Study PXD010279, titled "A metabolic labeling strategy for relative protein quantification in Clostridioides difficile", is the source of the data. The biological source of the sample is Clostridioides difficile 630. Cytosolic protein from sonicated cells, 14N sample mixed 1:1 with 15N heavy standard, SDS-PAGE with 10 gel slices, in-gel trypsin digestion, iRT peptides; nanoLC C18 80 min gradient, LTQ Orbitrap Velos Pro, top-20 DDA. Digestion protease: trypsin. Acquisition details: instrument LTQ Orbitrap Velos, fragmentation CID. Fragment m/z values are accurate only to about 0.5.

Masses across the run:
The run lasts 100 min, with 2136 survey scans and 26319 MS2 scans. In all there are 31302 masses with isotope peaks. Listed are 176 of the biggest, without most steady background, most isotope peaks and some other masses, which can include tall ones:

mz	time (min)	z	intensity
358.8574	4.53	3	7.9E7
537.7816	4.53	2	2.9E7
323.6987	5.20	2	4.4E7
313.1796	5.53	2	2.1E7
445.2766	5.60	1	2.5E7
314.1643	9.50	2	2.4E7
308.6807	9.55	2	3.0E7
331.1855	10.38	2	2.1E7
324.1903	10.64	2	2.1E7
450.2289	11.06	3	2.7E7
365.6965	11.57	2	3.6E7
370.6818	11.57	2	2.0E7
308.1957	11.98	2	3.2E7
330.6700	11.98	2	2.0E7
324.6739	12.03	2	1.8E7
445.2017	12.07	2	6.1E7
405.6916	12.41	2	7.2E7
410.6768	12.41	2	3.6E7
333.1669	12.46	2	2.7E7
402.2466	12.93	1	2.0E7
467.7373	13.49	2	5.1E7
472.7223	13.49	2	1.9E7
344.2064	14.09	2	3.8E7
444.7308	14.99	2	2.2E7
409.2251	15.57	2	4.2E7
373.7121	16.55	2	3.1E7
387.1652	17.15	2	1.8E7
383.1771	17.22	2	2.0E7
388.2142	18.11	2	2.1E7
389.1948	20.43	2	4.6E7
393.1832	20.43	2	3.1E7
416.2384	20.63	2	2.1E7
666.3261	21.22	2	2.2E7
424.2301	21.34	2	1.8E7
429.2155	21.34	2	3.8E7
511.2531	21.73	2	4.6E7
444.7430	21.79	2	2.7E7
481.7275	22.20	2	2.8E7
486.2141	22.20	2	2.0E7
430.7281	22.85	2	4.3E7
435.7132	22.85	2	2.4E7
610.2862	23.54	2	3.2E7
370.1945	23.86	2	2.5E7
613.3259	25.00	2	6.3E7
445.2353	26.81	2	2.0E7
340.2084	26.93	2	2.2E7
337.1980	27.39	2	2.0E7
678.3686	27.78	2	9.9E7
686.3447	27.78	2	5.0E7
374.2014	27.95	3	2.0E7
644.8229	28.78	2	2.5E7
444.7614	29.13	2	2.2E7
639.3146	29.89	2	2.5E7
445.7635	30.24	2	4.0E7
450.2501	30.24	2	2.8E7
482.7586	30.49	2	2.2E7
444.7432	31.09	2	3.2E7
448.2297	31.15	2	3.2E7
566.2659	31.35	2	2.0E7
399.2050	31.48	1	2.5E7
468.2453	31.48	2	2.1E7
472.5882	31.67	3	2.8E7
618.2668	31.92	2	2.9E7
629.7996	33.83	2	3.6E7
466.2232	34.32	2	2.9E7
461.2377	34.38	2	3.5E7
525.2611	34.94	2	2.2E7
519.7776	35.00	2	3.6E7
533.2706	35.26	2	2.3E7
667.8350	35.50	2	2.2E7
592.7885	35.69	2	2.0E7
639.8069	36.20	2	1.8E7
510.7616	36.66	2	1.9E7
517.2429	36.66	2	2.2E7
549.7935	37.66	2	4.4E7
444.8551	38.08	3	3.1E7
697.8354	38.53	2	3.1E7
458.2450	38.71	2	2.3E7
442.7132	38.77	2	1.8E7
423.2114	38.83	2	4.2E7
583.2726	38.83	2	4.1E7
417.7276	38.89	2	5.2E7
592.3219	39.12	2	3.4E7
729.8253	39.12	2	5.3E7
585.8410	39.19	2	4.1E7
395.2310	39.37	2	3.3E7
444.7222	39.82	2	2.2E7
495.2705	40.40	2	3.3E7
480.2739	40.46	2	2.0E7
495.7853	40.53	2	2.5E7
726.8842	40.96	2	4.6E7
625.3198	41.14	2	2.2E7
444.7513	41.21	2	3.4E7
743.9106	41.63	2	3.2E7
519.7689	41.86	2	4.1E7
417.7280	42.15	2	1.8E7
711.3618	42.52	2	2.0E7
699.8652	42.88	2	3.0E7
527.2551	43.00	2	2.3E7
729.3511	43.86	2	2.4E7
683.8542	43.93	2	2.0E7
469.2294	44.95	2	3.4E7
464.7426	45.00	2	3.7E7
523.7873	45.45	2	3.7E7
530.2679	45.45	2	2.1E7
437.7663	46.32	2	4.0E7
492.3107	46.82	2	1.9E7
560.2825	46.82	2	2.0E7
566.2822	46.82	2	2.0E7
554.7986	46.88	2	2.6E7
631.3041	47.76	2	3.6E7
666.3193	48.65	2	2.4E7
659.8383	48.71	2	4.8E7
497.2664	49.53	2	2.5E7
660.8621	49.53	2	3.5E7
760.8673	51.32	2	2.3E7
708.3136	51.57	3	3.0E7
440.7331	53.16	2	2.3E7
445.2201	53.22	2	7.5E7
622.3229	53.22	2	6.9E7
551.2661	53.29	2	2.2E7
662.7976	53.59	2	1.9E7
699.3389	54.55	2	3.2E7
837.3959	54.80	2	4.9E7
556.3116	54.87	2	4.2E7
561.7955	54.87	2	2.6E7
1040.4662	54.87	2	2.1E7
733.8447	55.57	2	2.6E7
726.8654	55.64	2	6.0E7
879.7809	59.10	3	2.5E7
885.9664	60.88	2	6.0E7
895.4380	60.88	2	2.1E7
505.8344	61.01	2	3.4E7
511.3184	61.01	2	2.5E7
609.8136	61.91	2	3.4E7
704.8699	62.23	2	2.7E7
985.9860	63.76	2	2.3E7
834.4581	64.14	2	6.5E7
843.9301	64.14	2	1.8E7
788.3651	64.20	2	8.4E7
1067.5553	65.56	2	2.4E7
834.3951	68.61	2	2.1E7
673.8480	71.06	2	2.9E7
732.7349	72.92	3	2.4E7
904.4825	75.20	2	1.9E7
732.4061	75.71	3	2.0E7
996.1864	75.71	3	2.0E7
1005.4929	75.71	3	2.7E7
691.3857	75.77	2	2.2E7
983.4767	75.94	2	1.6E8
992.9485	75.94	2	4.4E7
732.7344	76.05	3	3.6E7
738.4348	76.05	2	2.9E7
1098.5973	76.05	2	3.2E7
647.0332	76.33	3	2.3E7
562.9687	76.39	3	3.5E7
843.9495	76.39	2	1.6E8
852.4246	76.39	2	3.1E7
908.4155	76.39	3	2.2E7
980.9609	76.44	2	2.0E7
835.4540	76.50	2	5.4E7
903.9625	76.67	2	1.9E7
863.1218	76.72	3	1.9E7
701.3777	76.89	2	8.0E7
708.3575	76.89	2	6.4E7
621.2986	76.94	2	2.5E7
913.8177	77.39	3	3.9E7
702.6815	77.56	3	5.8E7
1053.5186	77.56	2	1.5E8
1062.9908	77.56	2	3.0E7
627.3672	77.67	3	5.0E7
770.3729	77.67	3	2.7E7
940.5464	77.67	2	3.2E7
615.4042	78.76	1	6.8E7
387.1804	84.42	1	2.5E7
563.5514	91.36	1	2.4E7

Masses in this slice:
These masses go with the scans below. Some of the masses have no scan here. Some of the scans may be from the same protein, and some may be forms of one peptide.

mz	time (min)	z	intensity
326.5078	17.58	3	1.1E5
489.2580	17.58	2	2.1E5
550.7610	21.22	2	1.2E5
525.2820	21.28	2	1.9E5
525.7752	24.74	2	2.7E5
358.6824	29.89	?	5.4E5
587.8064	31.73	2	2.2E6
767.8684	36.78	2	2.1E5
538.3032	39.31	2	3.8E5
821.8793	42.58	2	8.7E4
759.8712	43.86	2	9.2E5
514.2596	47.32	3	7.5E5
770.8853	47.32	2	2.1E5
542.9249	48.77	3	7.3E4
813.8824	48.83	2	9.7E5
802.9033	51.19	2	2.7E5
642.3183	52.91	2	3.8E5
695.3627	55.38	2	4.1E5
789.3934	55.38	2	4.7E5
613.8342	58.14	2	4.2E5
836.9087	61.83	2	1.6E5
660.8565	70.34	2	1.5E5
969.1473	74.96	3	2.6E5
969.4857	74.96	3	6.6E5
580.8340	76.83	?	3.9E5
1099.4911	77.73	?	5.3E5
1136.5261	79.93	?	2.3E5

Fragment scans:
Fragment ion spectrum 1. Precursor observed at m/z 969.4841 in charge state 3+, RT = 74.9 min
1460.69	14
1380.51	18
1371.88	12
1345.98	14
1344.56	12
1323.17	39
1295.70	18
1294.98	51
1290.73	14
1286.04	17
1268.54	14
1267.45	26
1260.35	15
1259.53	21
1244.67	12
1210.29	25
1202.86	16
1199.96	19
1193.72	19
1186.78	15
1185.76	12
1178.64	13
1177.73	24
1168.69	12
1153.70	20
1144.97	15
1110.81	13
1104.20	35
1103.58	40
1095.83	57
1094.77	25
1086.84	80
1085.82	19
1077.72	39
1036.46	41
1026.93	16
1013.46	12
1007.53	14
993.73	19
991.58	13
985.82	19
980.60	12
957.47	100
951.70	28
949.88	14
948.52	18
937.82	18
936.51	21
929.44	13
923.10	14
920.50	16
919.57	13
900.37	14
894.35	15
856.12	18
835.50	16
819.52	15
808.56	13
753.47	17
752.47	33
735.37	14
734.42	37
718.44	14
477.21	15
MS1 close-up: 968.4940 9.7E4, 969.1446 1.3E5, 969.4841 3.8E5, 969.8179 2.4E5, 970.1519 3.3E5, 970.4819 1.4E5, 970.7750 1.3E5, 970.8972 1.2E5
Assignments: 718.44 y(6), 808.56 b(15)²⁺, 819.52 y(7), 856.12 b(16)-H2O²⁺, 920.50 y(8), 991.58 y(9), 993.73 b(19)²⁺, 1094.77 b(21)²⁺, 1095.83 y(20)²⁺, 1144.97 y(21)²⁺, 1177.73 y(11), 1178.64 y(11)+i, 1259.53 b(12), 1260.35 b(12)+i, 1290.73 y(12), 1294.98 y(24)²⁺, 1344.56 y(25)²⁺, 1380.51 b(26)²⁺
Suggested sequence: M(+15.99)AVANNVPADIFKVELGEATTPEMVDK isolated at M+1 (0.40) or MAVANNVPADIFKVELGEATTPEM(+15.99)VDK isolated at M+1 (0.40)
Positional isomers that this scan does not fully resolve.
Source protein: Serine-pyruvate aminotransferase (CD630_09940, Q18AJ4), if the peptide is right

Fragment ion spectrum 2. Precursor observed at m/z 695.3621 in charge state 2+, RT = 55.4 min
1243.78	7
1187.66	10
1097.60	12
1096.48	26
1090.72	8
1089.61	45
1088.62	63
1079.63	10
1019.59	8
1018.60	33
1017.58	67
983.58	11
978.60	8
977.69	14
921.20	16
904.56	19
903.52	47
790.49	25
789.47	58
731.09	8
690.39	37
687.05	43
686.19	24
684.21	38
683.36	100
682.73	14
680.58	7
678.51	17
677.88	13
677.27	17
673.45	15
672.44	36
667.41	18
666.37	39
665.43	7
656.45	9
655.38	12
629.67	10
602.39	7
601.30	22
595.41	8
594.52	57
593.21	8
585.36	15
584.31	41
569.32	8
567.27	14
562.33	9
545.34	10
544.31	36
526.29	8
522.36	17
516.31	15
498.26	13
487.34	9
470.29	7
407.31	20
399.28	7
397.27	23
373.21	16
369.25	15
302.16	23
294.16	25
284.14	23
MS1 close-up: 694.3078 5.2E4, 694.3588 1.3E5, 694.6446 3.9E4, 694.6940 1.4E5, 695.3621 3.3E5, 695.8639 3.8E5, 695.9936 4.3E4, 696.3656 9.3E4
Assignments: 284.14 b(3)-H2O, 294.16 y(2), 302.16 b(3), 373.21 b(4), 407.31 y(3), 470.29 b(5)-NH3, 487.34 b(5), 522.36 y(4), 584.31 b(6)-NH3, 585.36 b(6)-NH3+i, 593.21 y(5), 594.52 y(11)²⁺, 601.30 b(6), 602.39 b(6)+i, 683.36 b(7)-NH3, 684.21 b(7)-NH3+i, 690.39 y(6), 789.47 y(7), 790.49 y(7)+i, 903.52 y(8), 904.56 y(8)+i, 983.58 b(10), 1017.58 y(9), 1018.60 y(9)+i, 1079.63 b(11)-NH3, 1088.62 y(10), 1089.61 y(10)+i, 1096.48 b(11), 1097.60 b(11)+i, 1187.66 y(11), 1243.78 b(12)
Suggested sequence: MAVANNVPADIFK (0.99)
Source protein: Serine-pyruvate aminotransferase (CD630_09940, Q18AJ4)

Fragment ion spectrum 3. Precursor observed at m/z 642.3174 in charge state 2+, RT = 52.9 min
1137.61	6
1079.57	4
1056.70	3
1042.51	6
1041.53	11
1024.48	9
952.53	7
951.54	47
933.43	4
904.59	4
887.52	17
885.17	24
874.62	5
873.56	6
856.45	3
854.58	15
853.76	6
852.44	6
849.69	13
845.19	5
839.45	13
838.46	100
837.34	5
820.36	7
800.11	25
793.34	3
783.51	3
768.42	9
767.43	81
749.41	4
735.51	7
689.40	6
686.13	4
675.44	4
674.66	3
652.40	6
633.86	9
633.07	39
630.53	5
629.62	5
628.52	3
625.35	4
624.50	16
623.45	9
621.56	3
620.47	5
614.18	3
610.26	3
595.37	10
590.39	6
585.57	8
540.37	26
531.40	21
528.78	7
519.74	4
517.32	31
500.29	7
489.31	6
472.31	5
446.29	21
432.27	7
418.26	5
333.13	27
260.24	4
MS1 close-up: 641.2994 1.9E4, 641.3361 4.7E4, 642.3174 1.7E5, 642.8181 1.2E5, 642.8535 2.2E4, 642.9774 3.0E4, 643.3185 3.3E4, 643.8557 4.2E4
Assignments: 260.24 y(2), 333.13 b(3), 418.26 a(4), 432.27 y(4), 446.29 b(4), 489.31 a(5), 500.29 b(5)-NH3, 517.32 b(5), 531.40 y(10)-H2O²⁺, 540.37 y(10)²⁺, 595.37 y(5), 633.07 p-H2O²⁺, 652.40 y(6), 689.40 b(7), 749.41 y(7)-H2O, 767.43 y(7), 768.42 y(7)+i, 820.36 y(8)-H2O, 838.46 y(8), 839.45 y(8)+i, 852.44 b(8), 933.43 y(9)-H2O, 951.54 y(9), 952.53 y(9)+i, 1024.48 b(10), 1079.57 y(10), 1137.61 b(11)
Suggested sequence: GFQIAN(+0.98)GYGDLK (0.99)
Source protein: Serine-pyruvate aminotransferase (CD630_09940, Q18AJ4)

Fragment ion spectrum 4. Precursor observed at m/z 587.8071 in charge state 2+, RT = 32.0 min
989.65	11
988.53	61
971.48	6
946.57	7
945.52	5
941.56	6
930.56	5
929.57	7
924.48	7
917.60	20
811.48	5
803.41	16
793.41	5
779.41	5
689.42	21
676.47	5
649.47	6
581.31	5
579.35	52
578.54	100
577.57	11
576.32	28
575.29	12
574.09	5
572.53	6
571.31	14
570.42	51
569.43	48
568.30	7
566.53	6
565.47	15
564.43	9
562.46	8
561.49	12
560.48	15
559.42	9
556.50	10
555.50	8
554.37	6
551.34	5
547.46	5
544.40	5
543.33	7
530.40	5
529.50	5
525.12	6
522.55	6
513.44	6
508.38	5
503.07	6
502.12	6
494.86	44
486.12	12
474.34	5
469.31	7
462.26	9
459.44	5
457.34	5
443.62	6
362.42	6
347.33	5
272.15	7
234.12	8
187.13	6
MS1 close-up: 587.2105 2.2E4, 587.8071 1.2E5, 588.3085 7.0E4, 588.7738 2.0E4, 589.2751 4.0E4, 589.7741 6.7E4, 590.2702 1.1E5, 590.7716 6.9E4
Assignments: 187.13 b(2), 234.12 y(2), 347.33 y(3), 462.26 y(4), 469.31 b(5)-NH3, 494.86 y(9)²⁺, 576.32 y(5), 578.54 p-H2O²⁺, 581.31 b(6)-H2O, 689.42 y(6), 803.41 y(7), 917.60 y(8), 924.48 b(9)-NH3, 941.56 b(9), 971.48 y(9)-NH3, 988.53 y(9), 989.65 y(9)+i
Suggested sequence: SVANNLNDISK (0.99)
Source protein: DNA alkylation repair protein (CD630_06330, Q189I1)

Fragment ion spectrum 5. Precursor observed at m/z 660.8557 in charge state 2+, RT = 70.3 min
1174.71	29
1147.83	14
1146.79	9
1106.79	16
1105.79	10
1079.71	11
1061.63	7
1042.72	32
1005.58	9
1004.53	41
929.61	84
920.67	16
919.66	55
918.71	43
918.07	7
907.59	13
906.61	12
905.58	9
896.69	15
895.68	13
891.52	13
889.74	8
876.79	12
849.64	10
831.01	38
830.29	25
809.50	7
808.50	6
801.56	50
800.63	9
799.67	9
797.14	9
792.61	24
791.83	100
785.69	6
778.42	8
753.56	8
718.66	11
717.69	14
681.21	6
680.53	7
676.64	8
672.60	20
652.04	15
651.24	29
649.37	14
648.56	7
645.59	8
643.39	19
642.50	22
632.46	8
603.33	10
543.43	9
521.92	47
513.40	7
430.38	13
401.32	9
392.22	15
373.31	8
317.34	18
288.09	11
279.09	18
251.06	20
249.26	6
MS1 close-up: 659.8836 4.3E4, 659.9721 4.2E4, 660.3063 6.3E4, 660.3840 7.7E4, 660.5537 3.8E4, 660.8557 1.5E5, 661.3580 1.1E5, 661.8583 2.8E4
Assignments: 279.09 b(2), 317.34 y(3), 392.22 b(3), 401.32 y(7)²⁺, 430.38 y(4), 521.92 y(9)²⁺, 543.43 y(5), 603.33 y(10)²⁺, 632.46 b(5)-NH3, 649.37 b(5), 672.60 y(6), 778.42 b(6), 801.56 y(7), 891.52 b(7), 929.61 y(8), 1004.53 b(8), 1005.58 b(8)+i, 1042.72 y(9), 1061.63 b(9), 1174.71 b(10)
Suggested sequence: DYIQEEILGLK (0.99)
Source protein: tRNA (Uracil-5-)-methyltransferase (CD630_04060, Q188J6)

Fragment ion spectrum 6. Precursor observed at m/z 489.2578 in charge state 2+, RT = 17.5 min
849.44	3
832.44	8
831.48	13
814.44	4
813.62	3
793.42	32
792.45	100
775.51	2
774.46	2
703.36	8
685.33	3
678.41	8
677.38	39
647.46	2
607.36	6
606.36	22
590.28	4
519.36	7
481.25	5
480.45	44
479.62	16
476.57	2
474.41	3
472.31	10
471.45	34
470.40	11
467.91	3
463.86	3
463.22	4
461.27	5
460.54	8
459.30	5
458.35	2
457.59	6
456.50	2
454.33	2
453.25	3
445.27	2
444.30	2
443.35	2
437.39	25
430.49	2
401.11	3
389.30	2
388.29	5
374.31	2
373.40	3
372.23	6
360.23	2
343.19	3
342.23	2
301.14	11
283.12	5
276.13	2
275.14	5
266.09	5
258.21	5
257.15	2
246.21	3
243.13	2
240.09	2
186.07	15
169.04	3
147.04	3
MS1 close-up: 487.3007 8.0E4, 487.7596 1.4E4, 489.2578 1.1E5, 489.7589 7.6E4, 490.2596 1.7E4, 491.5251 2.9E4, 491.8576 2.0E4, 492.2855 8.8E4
Assignments: 169.04 b(2)-NH3, 186.07 b(2), 257.15 y(2)-H2O, 258.21 y(2)-NH3, 275.14 y(2), 283.12 b(3)-H2O, 301.14 b(3), 372.23 b(4), 388.29 y(3), 459.30 b(5), 480.45 p-H2O²⁺, 519.36 y(4), 590.28 b(6), 606.36 y(5), 607.36 y(5)+i, 677.38 y(6), 678.41 y(6)+i, 685.33 b(7)-H2O, 703.36 b(7), 774.46 y(7)-H2O, 792.45 y(7), 793.42 y(7)+i, 814.44 b(8)-NH3, 831.48 b(8), 832.44 b(8)+i
Suggested sequence: GKDASMLQK (0.99)
Source protein: Serine-pyruvate aminotransferase (CD630_09940, Q18AJ4)

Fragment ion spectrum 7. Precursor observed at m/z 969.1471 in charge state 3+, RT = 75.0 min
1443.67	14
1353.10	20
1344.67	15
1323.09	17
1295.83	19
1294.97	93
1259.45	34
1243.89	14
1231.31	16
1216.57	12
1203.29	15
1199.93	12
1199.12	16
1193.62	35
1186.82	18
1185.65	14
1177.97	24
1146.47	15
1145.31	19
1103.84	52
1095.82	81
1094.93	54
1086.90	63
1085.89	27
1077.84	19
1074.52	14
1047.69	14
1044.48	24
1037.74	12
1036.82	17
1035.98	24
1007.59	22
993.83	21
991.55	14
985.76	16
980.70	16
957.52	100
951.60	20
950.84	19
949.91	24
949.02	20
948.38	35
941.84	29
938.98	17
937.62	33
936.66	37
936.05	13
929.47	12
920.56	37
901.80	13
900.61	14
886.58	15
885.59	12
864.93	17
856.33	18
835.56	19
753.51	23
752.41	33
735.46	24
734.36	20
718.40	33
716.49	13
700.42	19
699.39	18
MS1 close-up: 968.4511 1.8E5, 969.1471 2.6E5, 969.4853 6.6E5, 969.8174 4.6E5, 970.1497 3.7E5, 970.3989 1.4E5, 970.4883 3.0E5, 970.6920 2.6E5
Assignments: 700.42 b(7), 718.40 y(13)²⁺, 734.36 y(6), 835.56 y(7), 885.59 b(17)²⁺, 936.66 y(8), 985.76 b(19)²⁺, 1007.59 y(9), 1086.90 b(21)²⁺, 1103.84 y(20)²⁺, 1193.62 y(11), 1243.89 b(12), 1323.09 b(25)²⁺
Suggested sequence: MAVANNVPADIFKVELGEATTPEM(+15.99)VDK (0.60) or M(+15.99)AVANNVPADIFKVELGEATTPEMVDK (0.30)
Positional isomers that this scan does not fully resolve.
Source protein: Serine-pyruvate aminotransferase (CD630_09940, Q18AJ4)

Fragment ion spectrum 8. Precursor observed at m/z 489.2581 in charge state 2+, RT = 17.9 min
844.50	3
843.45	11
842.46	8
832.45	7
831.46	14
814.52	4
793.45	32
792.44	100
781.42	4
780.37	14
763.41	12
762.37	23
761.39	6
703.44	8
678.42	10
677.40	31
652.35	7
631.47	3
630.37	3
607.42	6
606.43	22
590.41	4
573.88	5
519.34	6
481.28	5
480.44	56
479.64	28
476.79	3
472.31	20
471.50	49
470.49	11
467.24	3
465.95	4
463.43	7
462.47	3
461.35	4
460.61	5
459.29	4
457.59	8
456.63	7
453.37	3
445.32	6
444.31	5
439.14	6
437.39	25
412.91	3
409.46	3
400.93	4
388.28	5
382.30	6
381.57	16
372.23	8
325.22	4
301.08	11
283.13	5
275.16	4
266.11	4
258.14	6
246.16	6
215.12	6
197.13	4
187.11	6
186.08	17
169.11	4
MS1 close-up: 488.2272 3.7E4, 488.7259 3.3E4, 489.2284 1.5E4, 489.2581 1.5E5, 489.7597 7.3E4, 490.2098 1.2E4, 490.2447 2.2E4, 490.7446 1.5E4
Same precursor as scan 6 and at about the same time. The peaks in common include scan 6's b(7), b(8), y(2), y(3), y(4), y(5), y(6) and y(7).
Assignments: 169.11 b(2)-NH3, 186.08 b(2), 275.16 y(2), 283.13 b(3)-H2O, 301.08 b(3), 372.23 b(4), 388.28 y(3), 459.29 b(5), 480.44 p-H2O²⁺, 519.34 y(4), 590.41 b(6), 606.43 y(5), 607.42 y(5)+i, 677.40 y(6), 678.42 y(6)+i, 703.44 b(7), 792.44 y(7), 793.45 y(7)+i, 831.46 b(8), 832.45 b(8)+i
Suggested sequence: GKDASMLQK (0.99)
Source protein: Serine-pyruvate aminotransferase (CD630_09940, Q18AJ4)

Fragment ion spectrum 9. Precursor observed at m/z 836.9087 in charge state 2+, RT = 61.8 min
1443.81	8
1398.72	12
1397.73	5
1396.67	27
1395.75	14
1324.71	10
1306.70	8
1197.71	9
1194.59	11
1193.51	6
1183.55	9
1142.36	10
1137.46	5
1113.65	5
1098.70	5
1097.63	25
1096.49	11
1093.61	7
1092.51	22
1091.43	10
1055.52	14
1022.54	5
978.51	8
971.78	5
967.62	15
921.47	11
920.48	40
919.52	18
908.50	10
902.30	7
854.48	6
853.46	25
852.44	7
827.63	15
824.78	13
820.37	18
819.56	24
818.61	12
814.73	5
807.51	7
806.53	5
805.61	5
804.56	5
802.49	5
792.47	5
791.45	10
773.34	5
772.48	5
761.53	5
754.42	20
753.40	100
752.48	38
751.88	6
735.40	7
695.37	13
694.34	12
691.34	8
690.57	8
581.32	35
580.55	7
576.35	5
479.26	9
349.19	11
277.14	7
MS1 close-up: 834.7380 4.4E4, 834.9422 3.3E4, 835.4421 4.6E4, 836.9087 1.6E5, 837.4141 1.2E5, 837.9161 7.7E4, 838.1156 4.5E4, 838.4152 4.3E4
Assignments: none made
Suggested sequence: unassigned

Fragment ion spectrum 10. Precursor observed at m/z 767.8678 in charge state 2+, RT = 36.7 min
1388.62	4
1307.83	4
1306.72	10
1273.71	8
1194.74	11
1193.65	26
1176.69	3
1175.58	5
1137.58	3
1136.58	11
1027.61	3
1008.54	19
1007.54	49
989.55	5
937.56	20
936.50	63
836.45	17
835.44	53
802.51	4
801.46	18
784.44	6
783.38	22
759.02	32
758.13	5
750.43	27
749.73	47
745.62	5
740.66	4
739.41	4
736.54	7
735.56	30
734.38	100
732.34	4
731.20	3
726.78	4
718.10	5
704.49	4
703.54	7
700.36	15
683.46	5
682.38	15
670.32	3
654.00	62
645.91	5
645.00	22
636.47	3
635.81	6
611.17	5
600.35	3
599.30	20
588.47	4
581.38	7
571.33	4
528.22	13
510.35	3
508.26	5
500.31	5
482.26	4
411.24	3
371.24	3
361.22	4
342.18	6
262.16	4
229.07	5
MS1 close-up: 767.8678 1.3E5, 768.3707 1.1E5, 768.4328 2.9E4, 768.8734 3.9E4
Assignments: 229.07 b(2), 262.16 y(2), 342.18 b(3), 361.22 y(3), 371.24 a(4), 500.31 a(5), 508.26 y(4), 510.35 b(5)-H2O, 528.22 b(5), 571.33 a(6), 581.38 b(6)-H2O, 599.30 b(6), 600.35 b(6)+i, 645.00 y(12)-H2O²⁺, 654.00 y(12)²⁺, 682.38 b(7)-H2O, 683.46 b(7)-H2O+i, 700.36 b(7), 734.38 y(6), 735.56 y(6)+i, 759.02 p-H2O²⁺, 783.38 b(8)-H2O, 801.46 b(8), 802.51 b(8)+i, 835.44 y(7), 836.45 y(7)+i, 936.50 y(8), 937.56 y(8)+i, 989.55 y(9)-H2O, 1007.54 y(9), 1008.54 y(9)+i, 1027.61 b(10), 1136.58 y(10), 1137.58 y(10)+i, 1175.58 y(11)-H2O, 1176.69 y(11)-H2O+i, 1193.65 y(11), 1194.74 y(11)+i, 1273.71 b(12), 1306.72 y(12), 1307.83 y(12)+i, 1388.62 b(13)
Suggested sequence: VELGEATTPEM(+15.99)VDK (0.99)
Source protein: Serine-pyruvate aminotransferase (CD630_09940, Q18AJ4)

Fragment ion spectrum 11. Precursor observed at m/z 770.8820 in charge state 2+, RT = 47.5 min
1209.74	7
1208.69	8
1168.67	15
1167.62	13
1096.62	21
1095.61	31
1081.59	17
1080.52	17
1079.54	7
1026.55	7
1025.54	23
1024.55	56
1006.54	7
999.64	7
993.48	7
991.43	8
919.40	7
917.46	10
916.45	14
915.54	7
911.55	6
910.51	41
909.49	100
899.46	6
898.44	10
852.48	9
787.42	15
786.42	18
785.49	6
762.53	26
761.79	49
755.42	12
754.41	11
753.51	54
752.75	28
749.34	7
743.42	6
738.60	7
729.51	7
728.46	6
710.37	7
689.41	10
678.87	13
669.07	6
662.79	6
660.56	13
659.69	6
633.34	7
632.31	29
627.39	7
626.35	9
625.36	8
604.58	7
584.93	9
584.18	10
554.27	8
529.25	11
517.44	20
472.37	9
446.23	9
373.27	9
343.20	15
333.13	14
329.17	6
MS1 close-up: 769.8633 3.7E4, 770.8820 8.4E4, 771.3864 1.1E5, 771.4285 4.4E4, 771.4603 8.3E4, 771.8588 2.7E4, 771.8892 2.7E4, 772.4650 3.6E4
Compared with scan 3, this peptide measures about 257.13 Da heavier. Recurring here: scan 3's b(3) and b(4). Shifted by that mass, divided by the ion's charge: that scan's y(6) to 909.49 (y(8) here), y(7) to 1024.55 (y(9) here), y(8) to 1095.61 (y(10) here), y(9) to 1208.69 (y(11) here), y(10)²⁺ to 669.07 (y(12)²⁺ here).
Assignments: 333.13 b(3), 446.23 b(4), 517.44 y(4) or b(5), 632.31 b(6) or y(5), 669.07 y(12)²⁺, 689.41 y(6) or b(7), 761.79 p-H2O²⁺, 852.48 y(7) or b(8), 909.49 y(8), 910.51 y(8)+i, 1024.55 y(9), 1025.54 y(9)+i, 1095.61 y(10), 1096.62 y(10)+i, 1208.69 y(11), 1209.74 y(11)+i
Suggested sequence: GFQIAN(+0.98)GYGDLKEK (0.98)
Source protein: Serine-pyruvate aminotransferase (CD630_09940, Q18AJ4)

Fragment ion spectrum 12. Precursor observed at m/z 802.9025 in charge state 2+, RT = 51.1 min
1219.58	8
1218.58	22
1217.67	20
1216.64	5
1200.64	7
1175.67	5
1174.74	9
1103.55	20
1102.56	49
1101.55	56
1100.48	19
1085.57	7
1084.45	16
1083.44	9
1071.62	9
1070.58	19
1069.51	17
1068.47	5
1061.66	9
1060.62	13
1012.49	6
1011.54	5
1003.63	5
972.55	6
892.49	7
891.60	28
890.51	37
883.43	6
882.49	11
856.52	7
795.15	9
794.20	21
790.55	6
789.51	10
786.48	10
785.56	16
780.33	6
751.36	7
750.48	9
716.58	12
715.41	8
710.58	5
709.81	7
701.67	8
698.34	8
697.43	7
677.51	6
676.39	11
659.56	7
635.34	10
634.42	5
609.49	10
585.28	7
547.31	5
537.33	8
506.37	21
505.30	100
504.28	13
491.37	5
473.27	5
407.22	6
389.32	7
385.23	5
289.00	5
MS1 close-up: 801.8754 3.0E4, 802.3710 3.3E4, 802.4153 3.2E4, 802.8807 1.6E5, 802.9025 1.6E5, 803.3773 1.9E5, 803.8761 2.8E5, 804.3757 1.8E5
Assignments: 547.31 y(5), 585.28 b(6)-NH3, 676.39 y(6), 677.51 y(6)+i, 697.43 b(7)-H2O, 698.34 b(7)-NH3, 715.41 b(7), 789.51 y(7), 790.55 y(7)+i, 794.20 p-H2O²⁺, 890.51 y(8), 1003.63 y(9), 1060.62 y(10), 1061.66 y(10)+i, 1174.74 y(11), 1175.67 y(11)+i
Suggested sequence: SVDENGITLEEAVTK (0.99)
Source protein: N-carbamoyl-L-amino acid hydrolase (CD630_20270, Q187Z4)

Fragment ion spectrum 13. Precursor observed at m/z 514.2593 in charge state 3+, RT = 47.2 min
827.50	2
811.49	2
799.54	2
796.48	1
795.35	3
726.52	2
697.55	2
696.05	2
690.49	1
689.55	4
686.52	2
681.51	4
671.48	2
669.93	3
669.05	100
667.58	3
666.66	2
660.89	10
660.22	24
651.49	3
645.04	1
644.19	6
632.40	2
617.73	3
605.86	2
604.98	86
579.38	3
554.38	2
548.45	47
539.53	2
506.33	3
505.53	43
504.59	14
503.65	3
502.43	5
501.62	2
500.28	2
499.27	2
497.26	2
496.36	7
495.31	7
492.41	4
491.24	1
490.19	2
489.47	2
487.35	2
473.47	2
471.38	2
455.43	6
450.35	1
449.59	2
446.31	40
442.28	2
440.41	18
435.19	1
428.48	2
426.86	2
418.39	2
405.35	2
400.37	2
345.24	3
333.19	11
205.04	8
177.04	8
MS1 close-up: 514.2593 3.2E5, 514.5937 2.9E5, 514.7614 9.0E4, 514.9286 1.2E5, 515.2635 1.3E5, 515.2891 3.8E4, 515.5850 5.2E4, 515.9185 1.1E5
Assignments: 177.04 a(2), 205.04 b(2), 333.19 b(3), 440.41 y(12)-H2O³⁺, 548.45 y(10)²⁺, 604.98 y(11)²⁺, 660.22 y(12)-H2O²⁺ or y(12)-NH3²⁺, 669.05 y(12)²⁺
Suggested sequence: GFQIAN(+0.98)GYGDLKEK (0.90)
Source protein: Serine-pyruvate aminotransferase (CD630_09940, Q18AJ4)

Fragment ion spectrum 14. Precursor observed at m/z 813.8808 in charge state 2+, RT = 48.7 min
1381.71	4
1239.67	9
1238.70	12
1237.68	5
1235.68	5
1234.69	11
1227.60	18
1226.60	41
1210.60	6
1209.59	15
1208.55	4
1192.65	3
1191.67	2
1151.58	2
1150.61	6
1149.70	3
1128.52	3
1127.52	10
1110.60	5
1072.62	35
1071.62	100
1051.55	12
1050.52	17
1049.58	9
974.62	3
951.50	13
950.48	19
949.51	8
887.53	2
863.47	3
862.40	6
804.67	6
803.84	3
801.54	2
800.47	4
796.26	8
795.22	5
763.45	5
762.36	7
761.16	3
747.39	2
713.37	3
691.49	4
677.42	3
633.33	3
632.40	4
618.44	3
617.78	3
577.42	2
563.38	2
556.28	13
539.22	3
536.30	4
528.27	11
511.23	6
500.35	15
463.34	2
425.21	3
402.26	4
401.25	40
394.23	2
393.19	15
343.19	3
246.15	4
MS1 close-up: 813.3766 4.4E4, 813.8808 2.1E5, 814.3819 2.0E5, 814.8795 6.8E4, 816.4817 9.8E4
Assignments: 246.15 b(2), 393.19 b(3), 394.23 b(3)+i, 401.25 y(3), 402.26 y(3)+i, 500.35 y(4), 528.27 a(4), 536.30 y(10)²⁺, 539.22 b(4)-NH3, 556.28 b(4), 691.49 y(12)²⁺, 713.37 y(6), 800.47 y(7), 887.53 y(8), 974.62 y(9), 1071.62 y(10), 1072.62 y(10)+i, 1110.60 b(10)-NH3, 1127.52 b(10), 1128.52 b(10)+i, 1208.55 b(11)-H2O, 1209.59 b(11)-NH3, 1210.60 b(11)-NH3+i, 1226.60 b(11), 1227.60 b(11)+i, 1234.69 y(11), 1235.68 y(11)+i, 1381.71 y(12)
Suggested sequence: MNFYPSSSNVVPER (0.99)
Source protein: N-carbamoyl-L-amino acid hydrolase (CD630_20270, Q187Z4)

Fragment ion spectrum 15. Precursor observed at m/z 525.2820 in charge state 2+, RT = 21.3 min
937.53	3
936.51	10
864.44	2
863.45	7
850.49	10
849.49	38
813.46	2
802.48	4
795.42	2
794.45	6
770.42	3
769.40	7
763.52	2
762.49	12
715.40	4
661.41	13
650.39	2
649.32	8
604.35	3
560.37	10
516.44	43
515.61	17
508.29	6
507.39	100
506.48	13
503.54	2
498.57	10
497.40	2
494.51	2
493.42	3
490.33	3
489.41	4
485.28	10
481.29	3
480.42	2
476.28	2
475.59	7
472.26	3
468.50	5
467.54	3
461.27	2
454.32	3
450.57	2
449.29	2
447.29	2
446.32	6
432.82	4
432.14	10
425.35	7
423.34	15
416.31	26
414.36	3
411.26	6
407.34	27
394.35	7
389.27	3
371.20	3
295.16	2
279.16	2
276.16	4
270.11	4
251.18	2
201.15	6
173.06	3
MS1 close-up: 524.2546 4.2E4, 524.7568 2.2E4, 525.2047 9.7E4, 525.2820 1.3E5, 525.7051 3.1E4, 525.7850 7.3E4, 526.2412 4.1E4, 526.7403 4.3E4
Assignments: 201.15 b(2), 270.11 b(3)-H2O, 276.16 y(2), 416.31 y(8)-H2O²⁺, 446.32 y(4), 447.29 y(4)+i, 472.26 b(5)-H2O, 490.33 b(5), 516.44 p-H2O²⁺, 560.37 y(5), 604.35 b(6), 661.41 y(6), 762.49 y(7), 763.52 y(7)+i, 849.49 y(8), 850.49 y(8)+i, 936.51 y(9), 937.53 y(9)+i
Suggested sequence: ISSTTNGLTR (0.99)
Source protein: N-carbamoyl-L-amino acid hydrolase (CD630_20270, Q187Z4)

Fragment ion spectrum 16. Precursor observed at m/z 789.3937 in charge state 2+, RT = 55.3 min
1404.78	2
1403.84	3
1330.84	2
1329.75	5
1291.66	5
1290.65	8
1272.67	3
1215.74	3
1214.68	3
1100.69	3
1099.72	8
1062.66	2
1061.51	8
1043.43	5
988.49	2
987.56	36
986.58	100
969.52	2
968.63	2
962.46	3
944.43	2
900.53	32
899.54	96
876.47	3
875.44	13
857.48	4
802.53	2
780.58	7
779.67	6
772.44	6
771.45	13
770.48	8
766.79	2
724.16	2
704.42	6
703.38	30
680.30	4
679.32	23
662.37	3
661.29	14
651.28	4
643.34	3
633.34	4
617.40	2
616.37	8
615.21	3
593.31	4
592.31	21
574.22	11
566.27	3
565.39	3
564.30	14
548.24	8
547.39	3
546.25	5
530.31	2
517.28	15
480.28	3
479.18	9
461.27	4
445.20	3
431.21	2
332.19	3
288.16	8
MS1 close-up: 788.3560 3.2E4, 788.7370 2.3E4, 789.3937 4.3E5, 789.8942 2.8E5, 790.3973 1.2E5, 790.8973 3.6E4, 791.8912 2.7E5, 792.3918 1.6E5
Assignments: 288.16 y(2), 461.27 b(4)-H2O, 479.18 b(4), 480.28 b(4)+i, 517.28 y(4), 564.30 a(5), 574.22 b(5)-H2O, 592.31 b(5), 593.31 b(5)+i, 616.37 y(5), 617.40 y(5)+i, 651.28 a(6), 661.29 b(6)-H2O, 662.37 b(6)-H2O+i, 679.32 b(6), 680.30 b(6)+i, 703.38 y(6), 704.42 y(6)+i, 780.58 p-H2O²⁺, 802.53 y(7), 857.48 b(8)-H2O, 875.44 b(8), 876.47 b(8)+i, 899.54 y(8), 900.53 y(8)+i, 944.43 b(9)-H2O, 962.46 b(9), 968.63 y(9)-H2O, 986.58 y(9), 987.56 y(9)+i, 1043.43 b(10)-H2O, 1061.51 b(10), 1062.66 b(10)+i, 1099.72 y(10), 1100.69 y(10)+i, 1214.68 y(11), 1215.74 y(11)+i, 1272.67 b(12)-H2O, 1290.65 b(12), 1291.66 b(12)+i, 1329.75 y(12), 1330.84 y(12)+i, 1403.84 b(13), 1404.78 b(13)+i
Suggested sequence: FTDDISPVSVNDIR (0.99)
Source protein: Membrane protein (CD630_20560, Q188C6)

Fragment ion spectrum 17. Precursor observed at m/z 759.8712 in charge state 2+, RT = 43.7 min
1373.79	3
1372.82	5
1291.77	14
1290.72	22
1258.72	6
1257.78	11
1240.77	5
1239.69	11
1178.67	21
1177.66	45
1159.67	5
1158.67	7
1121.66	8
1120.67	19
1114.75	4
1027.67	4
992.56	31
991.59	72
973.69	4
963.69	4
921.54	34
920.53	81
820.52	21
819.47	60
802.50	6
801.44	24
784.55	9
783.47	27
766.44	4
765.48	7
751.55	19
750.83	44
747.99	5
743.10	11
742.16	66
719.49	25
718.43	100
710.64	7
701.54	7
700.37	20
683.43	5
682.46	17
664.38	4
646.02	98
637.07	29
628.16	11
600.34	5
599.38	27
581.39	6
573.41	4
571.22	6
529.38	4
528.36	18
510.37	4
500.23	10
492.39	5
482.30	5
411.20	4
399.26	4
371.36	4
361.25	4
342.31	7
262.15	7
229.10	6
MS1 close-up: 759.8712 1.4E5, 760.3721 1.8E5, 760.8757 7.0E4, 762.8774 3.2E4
Against scan 10, the neutral mass is about 15.99 Da lighter. Shared peaks include scan 10's b(2), b(3), b(5), b(6), b(8), b(10), y(2) and y(3). Shifted by that mass: scan 10's b(12) to 1257.78, b(13) to 1372.82, y(4) to 492.39, y(6) to 718.43, y(7) to 819.47.
Assignments: 229.10 b(2), 262.15 y(2), 342.31 b(3), 361.25 y(3), 371.36 a(4), 399.26 b(4), 492.39 y(4), 500.23 a(5), 510.37 b(5)-H2O, 528.36 b(5), 529.38 b(5)+i, 581.39 b(6)-H2O, 599.38 b(6), 600.34 b(6)+i, 637.07 y(12)-H2O²⁺, 646.02 y(12)²⁺, 682.46 b(7)-H2O, 700.37 b(7) or y(6)-H2O, 710.64 y(13)²⁺, 718.43 y(6), 719.49 y(6)+i, 750.83 p-H2O²⁺, 783.47 b(8)-H2O, 784.55 b(8)-H2O+i, 801.44 b(8), 819.47 y(7), 820.52 y(7)+i, 920.53 y(8), 921.54 y(8)+i, 973.69 y(9)-H2O, 991.59 y(9), 992.56 y(9)+i, 1027.67 b(10), 1120.67 y(10), 1121.66 y(10)+i, 1158.67 b(11), 1177.66 y(11), 1178.67 y(11)+i, 1239.69 b(12)-H2O, 1240.77 b(12)-H2O+i, 1257.78 b(12), 1258.72 b(12)+i, 1290.72 y(12), 1291.77 y(12)+i, 1372.82 b(13), 1373.79 b(13)+i
Suggested sequence: VELGEATTPEMVDK (0.99)
Source protein: Serine-pyruvate aminotransferase (CD630_09940, Q18AJ4)

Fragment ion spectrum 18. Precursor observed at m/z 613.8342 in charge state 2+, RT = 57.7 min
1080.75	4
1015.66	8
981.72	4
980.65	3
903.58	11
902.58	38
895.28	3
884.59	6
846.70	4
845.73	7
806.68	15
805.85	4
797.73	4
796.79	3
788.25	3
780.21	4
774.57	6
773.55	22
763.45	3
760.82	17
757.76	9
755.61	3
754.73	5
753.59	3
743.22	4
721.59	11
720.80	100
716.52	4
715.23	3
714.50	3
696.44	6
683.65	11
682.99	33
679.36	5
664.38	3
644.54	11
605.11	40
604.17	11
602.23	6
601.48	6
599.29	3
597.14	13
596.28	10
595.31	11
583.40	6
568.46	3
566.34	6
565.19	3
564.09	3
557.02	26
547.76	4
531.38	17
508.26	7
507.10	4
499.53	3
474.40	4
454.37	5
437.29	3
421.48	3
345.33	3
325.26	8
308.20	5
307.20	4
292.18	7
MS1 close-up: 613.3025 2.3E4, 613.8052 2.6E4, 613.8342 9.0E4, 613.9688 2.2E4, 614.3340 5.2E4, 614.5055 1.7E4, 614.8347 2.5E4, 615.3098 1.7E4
Assignments: 307.20 b(3)-H2O, 308.20 b(3)-NH3, 325.26 b(3), 345.33 y(3), 437.29 b(4)-NH3, 454.37 b(4), 474.40 y(4), 531.38 y(5), 557.02 y(10)²⁺, 566.34 b(5)-NH3, 583.40 b(5), 605.11 p-H2O²⁺, 644.54 y(6), 679.36 b(6)-NH3, 696.44 b(6), 753.59 b(7), 773.55 y(7), 774.57 y(7)+i, 884.59 y(8)-H2O, 902.58 y(8), 903.58 y(8)+i, 981.72 b(9), 1015.66 y(9), 1080.75 b(10)
Suggested sequence: NPIEEIGEVVK (0.99)
Source protein: Serine-pyruvate aminotransferase (CD630_09940, Q18AJ4)

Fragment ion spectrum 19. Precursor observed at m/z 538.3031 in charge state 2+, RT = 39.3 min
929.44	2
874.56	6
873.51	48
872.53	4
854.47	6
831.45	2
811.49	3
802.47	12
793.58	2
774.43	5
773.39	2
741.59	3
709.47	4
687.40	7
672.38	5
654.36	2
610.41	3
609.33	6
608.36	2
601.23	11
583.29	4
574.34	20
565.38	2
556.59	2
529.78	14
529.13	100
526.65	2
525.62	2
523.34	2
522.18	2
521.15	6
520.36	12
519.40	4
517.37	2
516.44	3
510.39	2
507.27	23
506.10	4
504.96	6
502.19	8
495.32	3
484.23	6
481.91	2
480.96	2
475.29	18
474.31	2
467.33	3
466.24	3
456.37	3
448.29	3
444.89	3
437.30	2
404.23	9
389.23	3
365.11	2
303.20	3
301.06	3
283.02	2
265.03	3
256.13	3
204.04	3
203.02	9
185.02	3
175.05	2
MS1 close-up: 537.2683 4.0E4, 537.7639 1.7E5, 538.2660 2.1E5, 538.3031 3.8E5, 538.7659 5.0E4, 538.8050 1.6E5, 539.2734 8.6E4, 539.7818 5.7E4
Assignments: 175.05 a(2), 185.02 b(2)-H2O, 203.02 b(2), 256.13 b(3)-H2O, 303.20 y(3), 389.23 b(4), 404.23 y(4), 475.29 y(5), 484.23 b(5)-H2O, 502.19 b(5), 529.13 p-H2O²⁺, 574.34 y(6), 583.29 b(6)-H2O, 601.23 b(6), 654.36 b(7)-H2O, 672.38 b(7), 687.40 y(7), 773.39 b(8), 802.47 y(8), 854.47 b(9)-H2O, 872.53 b(9), 873.51 y(9), 874.56 y(9)+i, 929.44 b(10)
Suggested sequence: TTADLVATVGK (0.99)
Source protein: N-carbamoyl-L-amino acid hydrolase (CD630_20270, Q187Z4)

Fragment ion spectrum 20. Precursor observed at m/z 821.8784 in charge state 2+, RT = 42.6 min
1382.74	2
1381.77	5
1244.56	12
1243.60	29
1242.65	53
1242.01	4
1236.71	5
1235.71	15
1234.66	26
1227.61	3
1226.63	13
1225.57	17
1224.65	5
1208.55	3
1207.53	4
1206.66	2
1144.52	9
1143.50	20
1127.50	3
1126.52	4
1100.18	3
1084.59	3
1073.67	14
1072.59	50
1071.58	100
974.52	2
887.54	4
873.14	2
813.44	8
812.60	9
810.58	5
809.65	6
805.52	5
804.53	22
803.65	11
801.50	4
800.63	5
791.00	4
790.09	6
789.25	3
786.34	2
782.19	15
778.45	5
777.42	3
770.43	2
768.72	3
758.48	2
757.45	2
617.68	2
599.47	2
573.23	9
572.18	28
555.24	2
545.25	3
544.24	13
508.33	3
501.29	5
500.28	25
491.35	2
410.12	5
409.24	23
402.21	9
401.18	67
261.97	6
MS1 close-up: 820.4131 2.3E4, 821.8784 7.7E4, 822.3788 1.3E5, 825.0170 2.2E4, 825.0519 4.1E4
Relative to scan 14, this peptide measures about 16.00 Da heavier. The peaks in common include scan 14's y(3), y(4), y(8), y(9), y(10), y(11) and y(12). Moved by the same mass: that scan's b(2) to 261.97, b(3) to 409.24, b(4) to 572.18, b(10) to 1143.50, b(11) to 1242.65.
Assignments: 261.97 b(2), 401.18 y(3), 402.21 y(3)+i, 409.24 b(3), 410.12 b(3)+i, 500.28 y(4), 501.29 y(4)+i, 544.24 a(4), 555.24 b(4)-NH3, 572.18 b(4), 573.23 b(4)+i, 599.47 y(5), 887.54 y(8), 974.52 y(9), 1071.58 y(10), 1072.59 y(10)+i, 1126.52 b(10)-NH3, 1127.50 b(10)-NH3+i, 1143.50 b(10), 1144.52 b(10)+i, 1224.65 b(11)-H2O, 1225.57 b(11)-NH3, 1226.63 b(11)-NH3+i, 1234.66 y(11), 1235.71 y(11)+i, 1242.65 b(11), 1243.60 b(11)+i, 1381.77 y(12), 1382.74 y(12)+i
Suggested sequence: M(+15.99)NFYPSSSNVVPER (0.99)
Source protein: N-carbamoyl-L-amino acid hydrolase (CD630_20270, Q187Z4)

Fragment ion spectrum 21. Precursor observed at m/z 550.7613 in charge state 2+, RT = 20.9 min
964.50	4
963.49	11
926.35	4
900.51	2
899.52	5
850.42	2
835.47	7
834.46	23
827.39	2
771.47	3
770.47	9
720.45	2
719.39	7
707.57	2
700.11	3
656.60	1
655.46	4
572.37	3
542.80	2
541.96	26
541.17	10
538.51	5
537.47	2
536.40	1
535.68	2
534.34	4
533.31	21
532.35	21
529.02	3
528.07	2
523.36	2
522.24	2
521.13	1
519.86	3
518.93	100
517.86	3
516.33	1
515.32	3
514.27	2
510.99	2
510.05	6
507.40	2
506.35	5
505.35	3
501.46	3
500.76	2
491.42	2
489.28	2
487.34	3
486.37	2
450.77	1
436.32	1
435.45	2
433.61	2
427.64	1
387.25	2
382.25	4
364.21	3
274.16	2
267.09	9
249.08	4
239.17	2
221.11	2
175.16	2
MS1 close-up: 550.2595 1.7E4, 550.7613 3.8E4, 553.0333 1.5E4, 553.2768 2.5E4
Assignments: 175.16 y(1), 249.08 b(2)-H2O, 267.09 b(2), 364.21 b(3)-H2O, 382.25 b(3), 387.25 y(3), 501.46 y(4), 529.02 b(4), 541.96 p-H2O²⁺, 572.37 y(5), 719.39 y(6), 720.45 y(6)+i, 834.46 y(7), 835.47 y(7)+i, 926.35 b(8), 963.49 y(8), 964.50 y(8)+i
Suggested sequence: HEDM(+15.99)ANLVR (0.99)
Source protein: Serine-pyruvate aminotransferase (CD630_09940, Q18AJ4)

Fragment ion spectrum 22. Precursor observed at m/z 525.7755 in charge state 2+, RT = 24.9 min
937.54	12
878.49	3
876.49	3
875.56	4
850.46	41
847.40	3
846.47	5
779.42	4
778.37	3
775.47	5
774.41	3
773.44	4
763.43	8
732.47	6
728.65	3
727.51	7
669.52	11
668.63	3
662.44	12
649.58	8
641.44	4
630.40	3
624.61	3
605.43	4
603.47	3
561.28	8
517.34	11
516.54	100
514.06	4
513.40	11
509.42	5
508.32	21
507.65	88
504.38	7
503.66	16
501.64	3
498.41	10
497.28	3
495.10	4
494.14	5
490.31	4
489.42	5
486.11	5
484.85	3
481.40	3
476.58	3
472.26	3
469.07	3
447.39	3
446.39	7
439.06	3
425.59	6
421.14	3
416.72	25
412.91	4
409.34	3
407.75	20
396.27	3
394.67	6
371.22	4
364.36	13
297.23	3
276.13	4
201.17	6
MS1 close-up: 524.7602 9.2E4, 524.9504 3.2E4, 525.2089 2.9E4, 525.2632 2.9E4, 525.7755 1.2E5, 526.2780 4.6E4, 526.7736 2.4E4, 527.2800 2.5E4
Compared with scan 15, the neutral mass is about 0.99 Da heavier. The peaks in common include scan 15's b(2), b(5), y(2) and y(4).
Assignments: 201.17 b(2), 276.13 y(2), 416.72 y(8)-H2O²⁺, 446.39 y(4), 447.39 y(4)+i, 472.26 b(5)-H2O, 490.31 b(5), 516.54 p-H2O²⁺, 561.28 y(5), 605.43 b(6), 662.44 y(6), 763.43 y(7), 775.47 b(8), 850.46 y(8), 876.49 b(9), 937.54 y(9)
Suggested sequence: ISSTTN(+0.98)GLTR (0.98)
Source protein: N-carbamoyl-L-amino acid hydrolase (CD630_20270, Q187Z4)

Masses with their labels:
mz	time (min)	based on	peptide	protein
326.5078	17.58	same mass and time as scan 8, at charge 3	GKDASMLQK	Serine-pyruvate aminotransferase (Q18AJ4)
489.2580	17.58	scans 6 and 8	GKDASMLQK	Serine-pyruvate aminotransferase (Q18AJ4)
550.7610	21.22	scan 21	HEDM(+15.99)ANLVR	Serine-pyruvate aminotransferase (Q18AJ4)
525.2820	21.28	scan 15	ISSTTNGLTR	N-carbamoyl-L-amino acid hydrolase (Q187Z4)
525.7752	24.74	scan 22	ISSTTN(+0.98)GLTR	N-carbamoyl-L-amino acid hydrolase (Q187Z4)
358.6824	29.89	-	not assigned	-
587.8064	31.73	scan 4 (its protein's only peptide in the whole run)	SVANNLNDISK	DNA alkylation repair protein (Q189I1) (rests on one peptide)
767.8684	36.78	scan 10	VELGEATTPEM(+15.99)VDK	Serine-pyruvate aminotransferase (Q18AJ4)
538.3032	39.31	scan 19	TTADLVATVGK	N-carbamoyl-L-amino acid hydrolase (Q187Z4)
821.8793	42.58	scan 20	M(+15.99)NFYPSSSNVVPER	N-carbamoyl-L-amino acid hydrolase (Q187Z4)
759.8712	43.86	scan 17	VELGEATTPEMVDK	Serine-pyruvate aminotransferase (Q18AJ4)
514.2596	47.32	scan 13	GFQIAN(+0.98)GYGDLKEK	Serine-pyruvate aminotransferase (Q18AJ4)
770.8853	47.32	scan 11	GFQIAN(+0.98)GYGDLKEK	Serine-pyruvate aminotransferase (Q18AJ4)
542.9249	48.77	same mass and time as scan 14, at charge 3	MNFYPSSSNVVPER	N-carbamoyl-L-amino acid hydrolase (Q187Z4)
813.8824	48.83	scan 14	MNFYPSSSNVVPER	N-carbamoyl-L-amino acid hydrolase (Q187Z4)
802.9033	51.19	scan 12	SVDENGITLEEAVTK	N-carbamoyl-L-amino acid hydrolase (Q187Z4)
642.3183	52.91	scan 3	GFQIAN(+0.98)GYGDLK	Serine-pyruvate aminotransferase (Q18AJ4)
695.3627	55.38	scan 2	MAVANNVPADIFK	Serine-pyruvate aminotransferase (Q18AJ4)
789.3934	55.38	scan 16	FTDDISPVSVNDIR	Membrane protein (Q188C6)
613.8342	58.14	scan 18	NPIEEIGEVVK	Serine-pyruvate aminotransferase (Q18AJ4)
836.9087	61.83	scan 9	not assigned	-
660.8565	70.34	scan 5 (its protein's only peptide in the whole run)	DYIQEEILGLK	tRNA (Uracil-5-)-methyltransferase (Q188J6) (rests on one peptide)
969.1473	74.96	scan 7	MAVANNVPADIFKVELGEATTPEM(+15.99)VDK (site uncertain)	Serine-pyruvate aminotransferase (Q18AJ4)
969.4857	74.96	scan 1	M(+15.99)AVANNVPADIFKVELGEATTPEMVDK isolated at M+1 (only a guess)	Serine-pyruvate aminotransferase (Q18AJ4), if the peptide is right
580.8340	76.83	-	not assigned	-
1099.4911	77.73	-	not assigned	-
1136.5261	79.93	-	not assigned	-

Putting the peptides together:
- Scans 2, 3, 6, 7, 8, 10, 11, 13, 17, 18 and 21: 8 peptides of Serine-pyruvate aminotransferase (CD630_09940, Q18AJ4). These scans cover residues 30-38, 92-118, 141-151, 265-273 and 315-328 of its 358 residues. Scan 1 may belong here too.
- Scans 12, 14, 15, 19, 20 and 22: 4 peptides of N-carbamoyl-L-amino acid hydrolase (CD630_20270, Q187Z4). These scans cover residues 16-25, 148-162 and 251-275 of its 405 residues.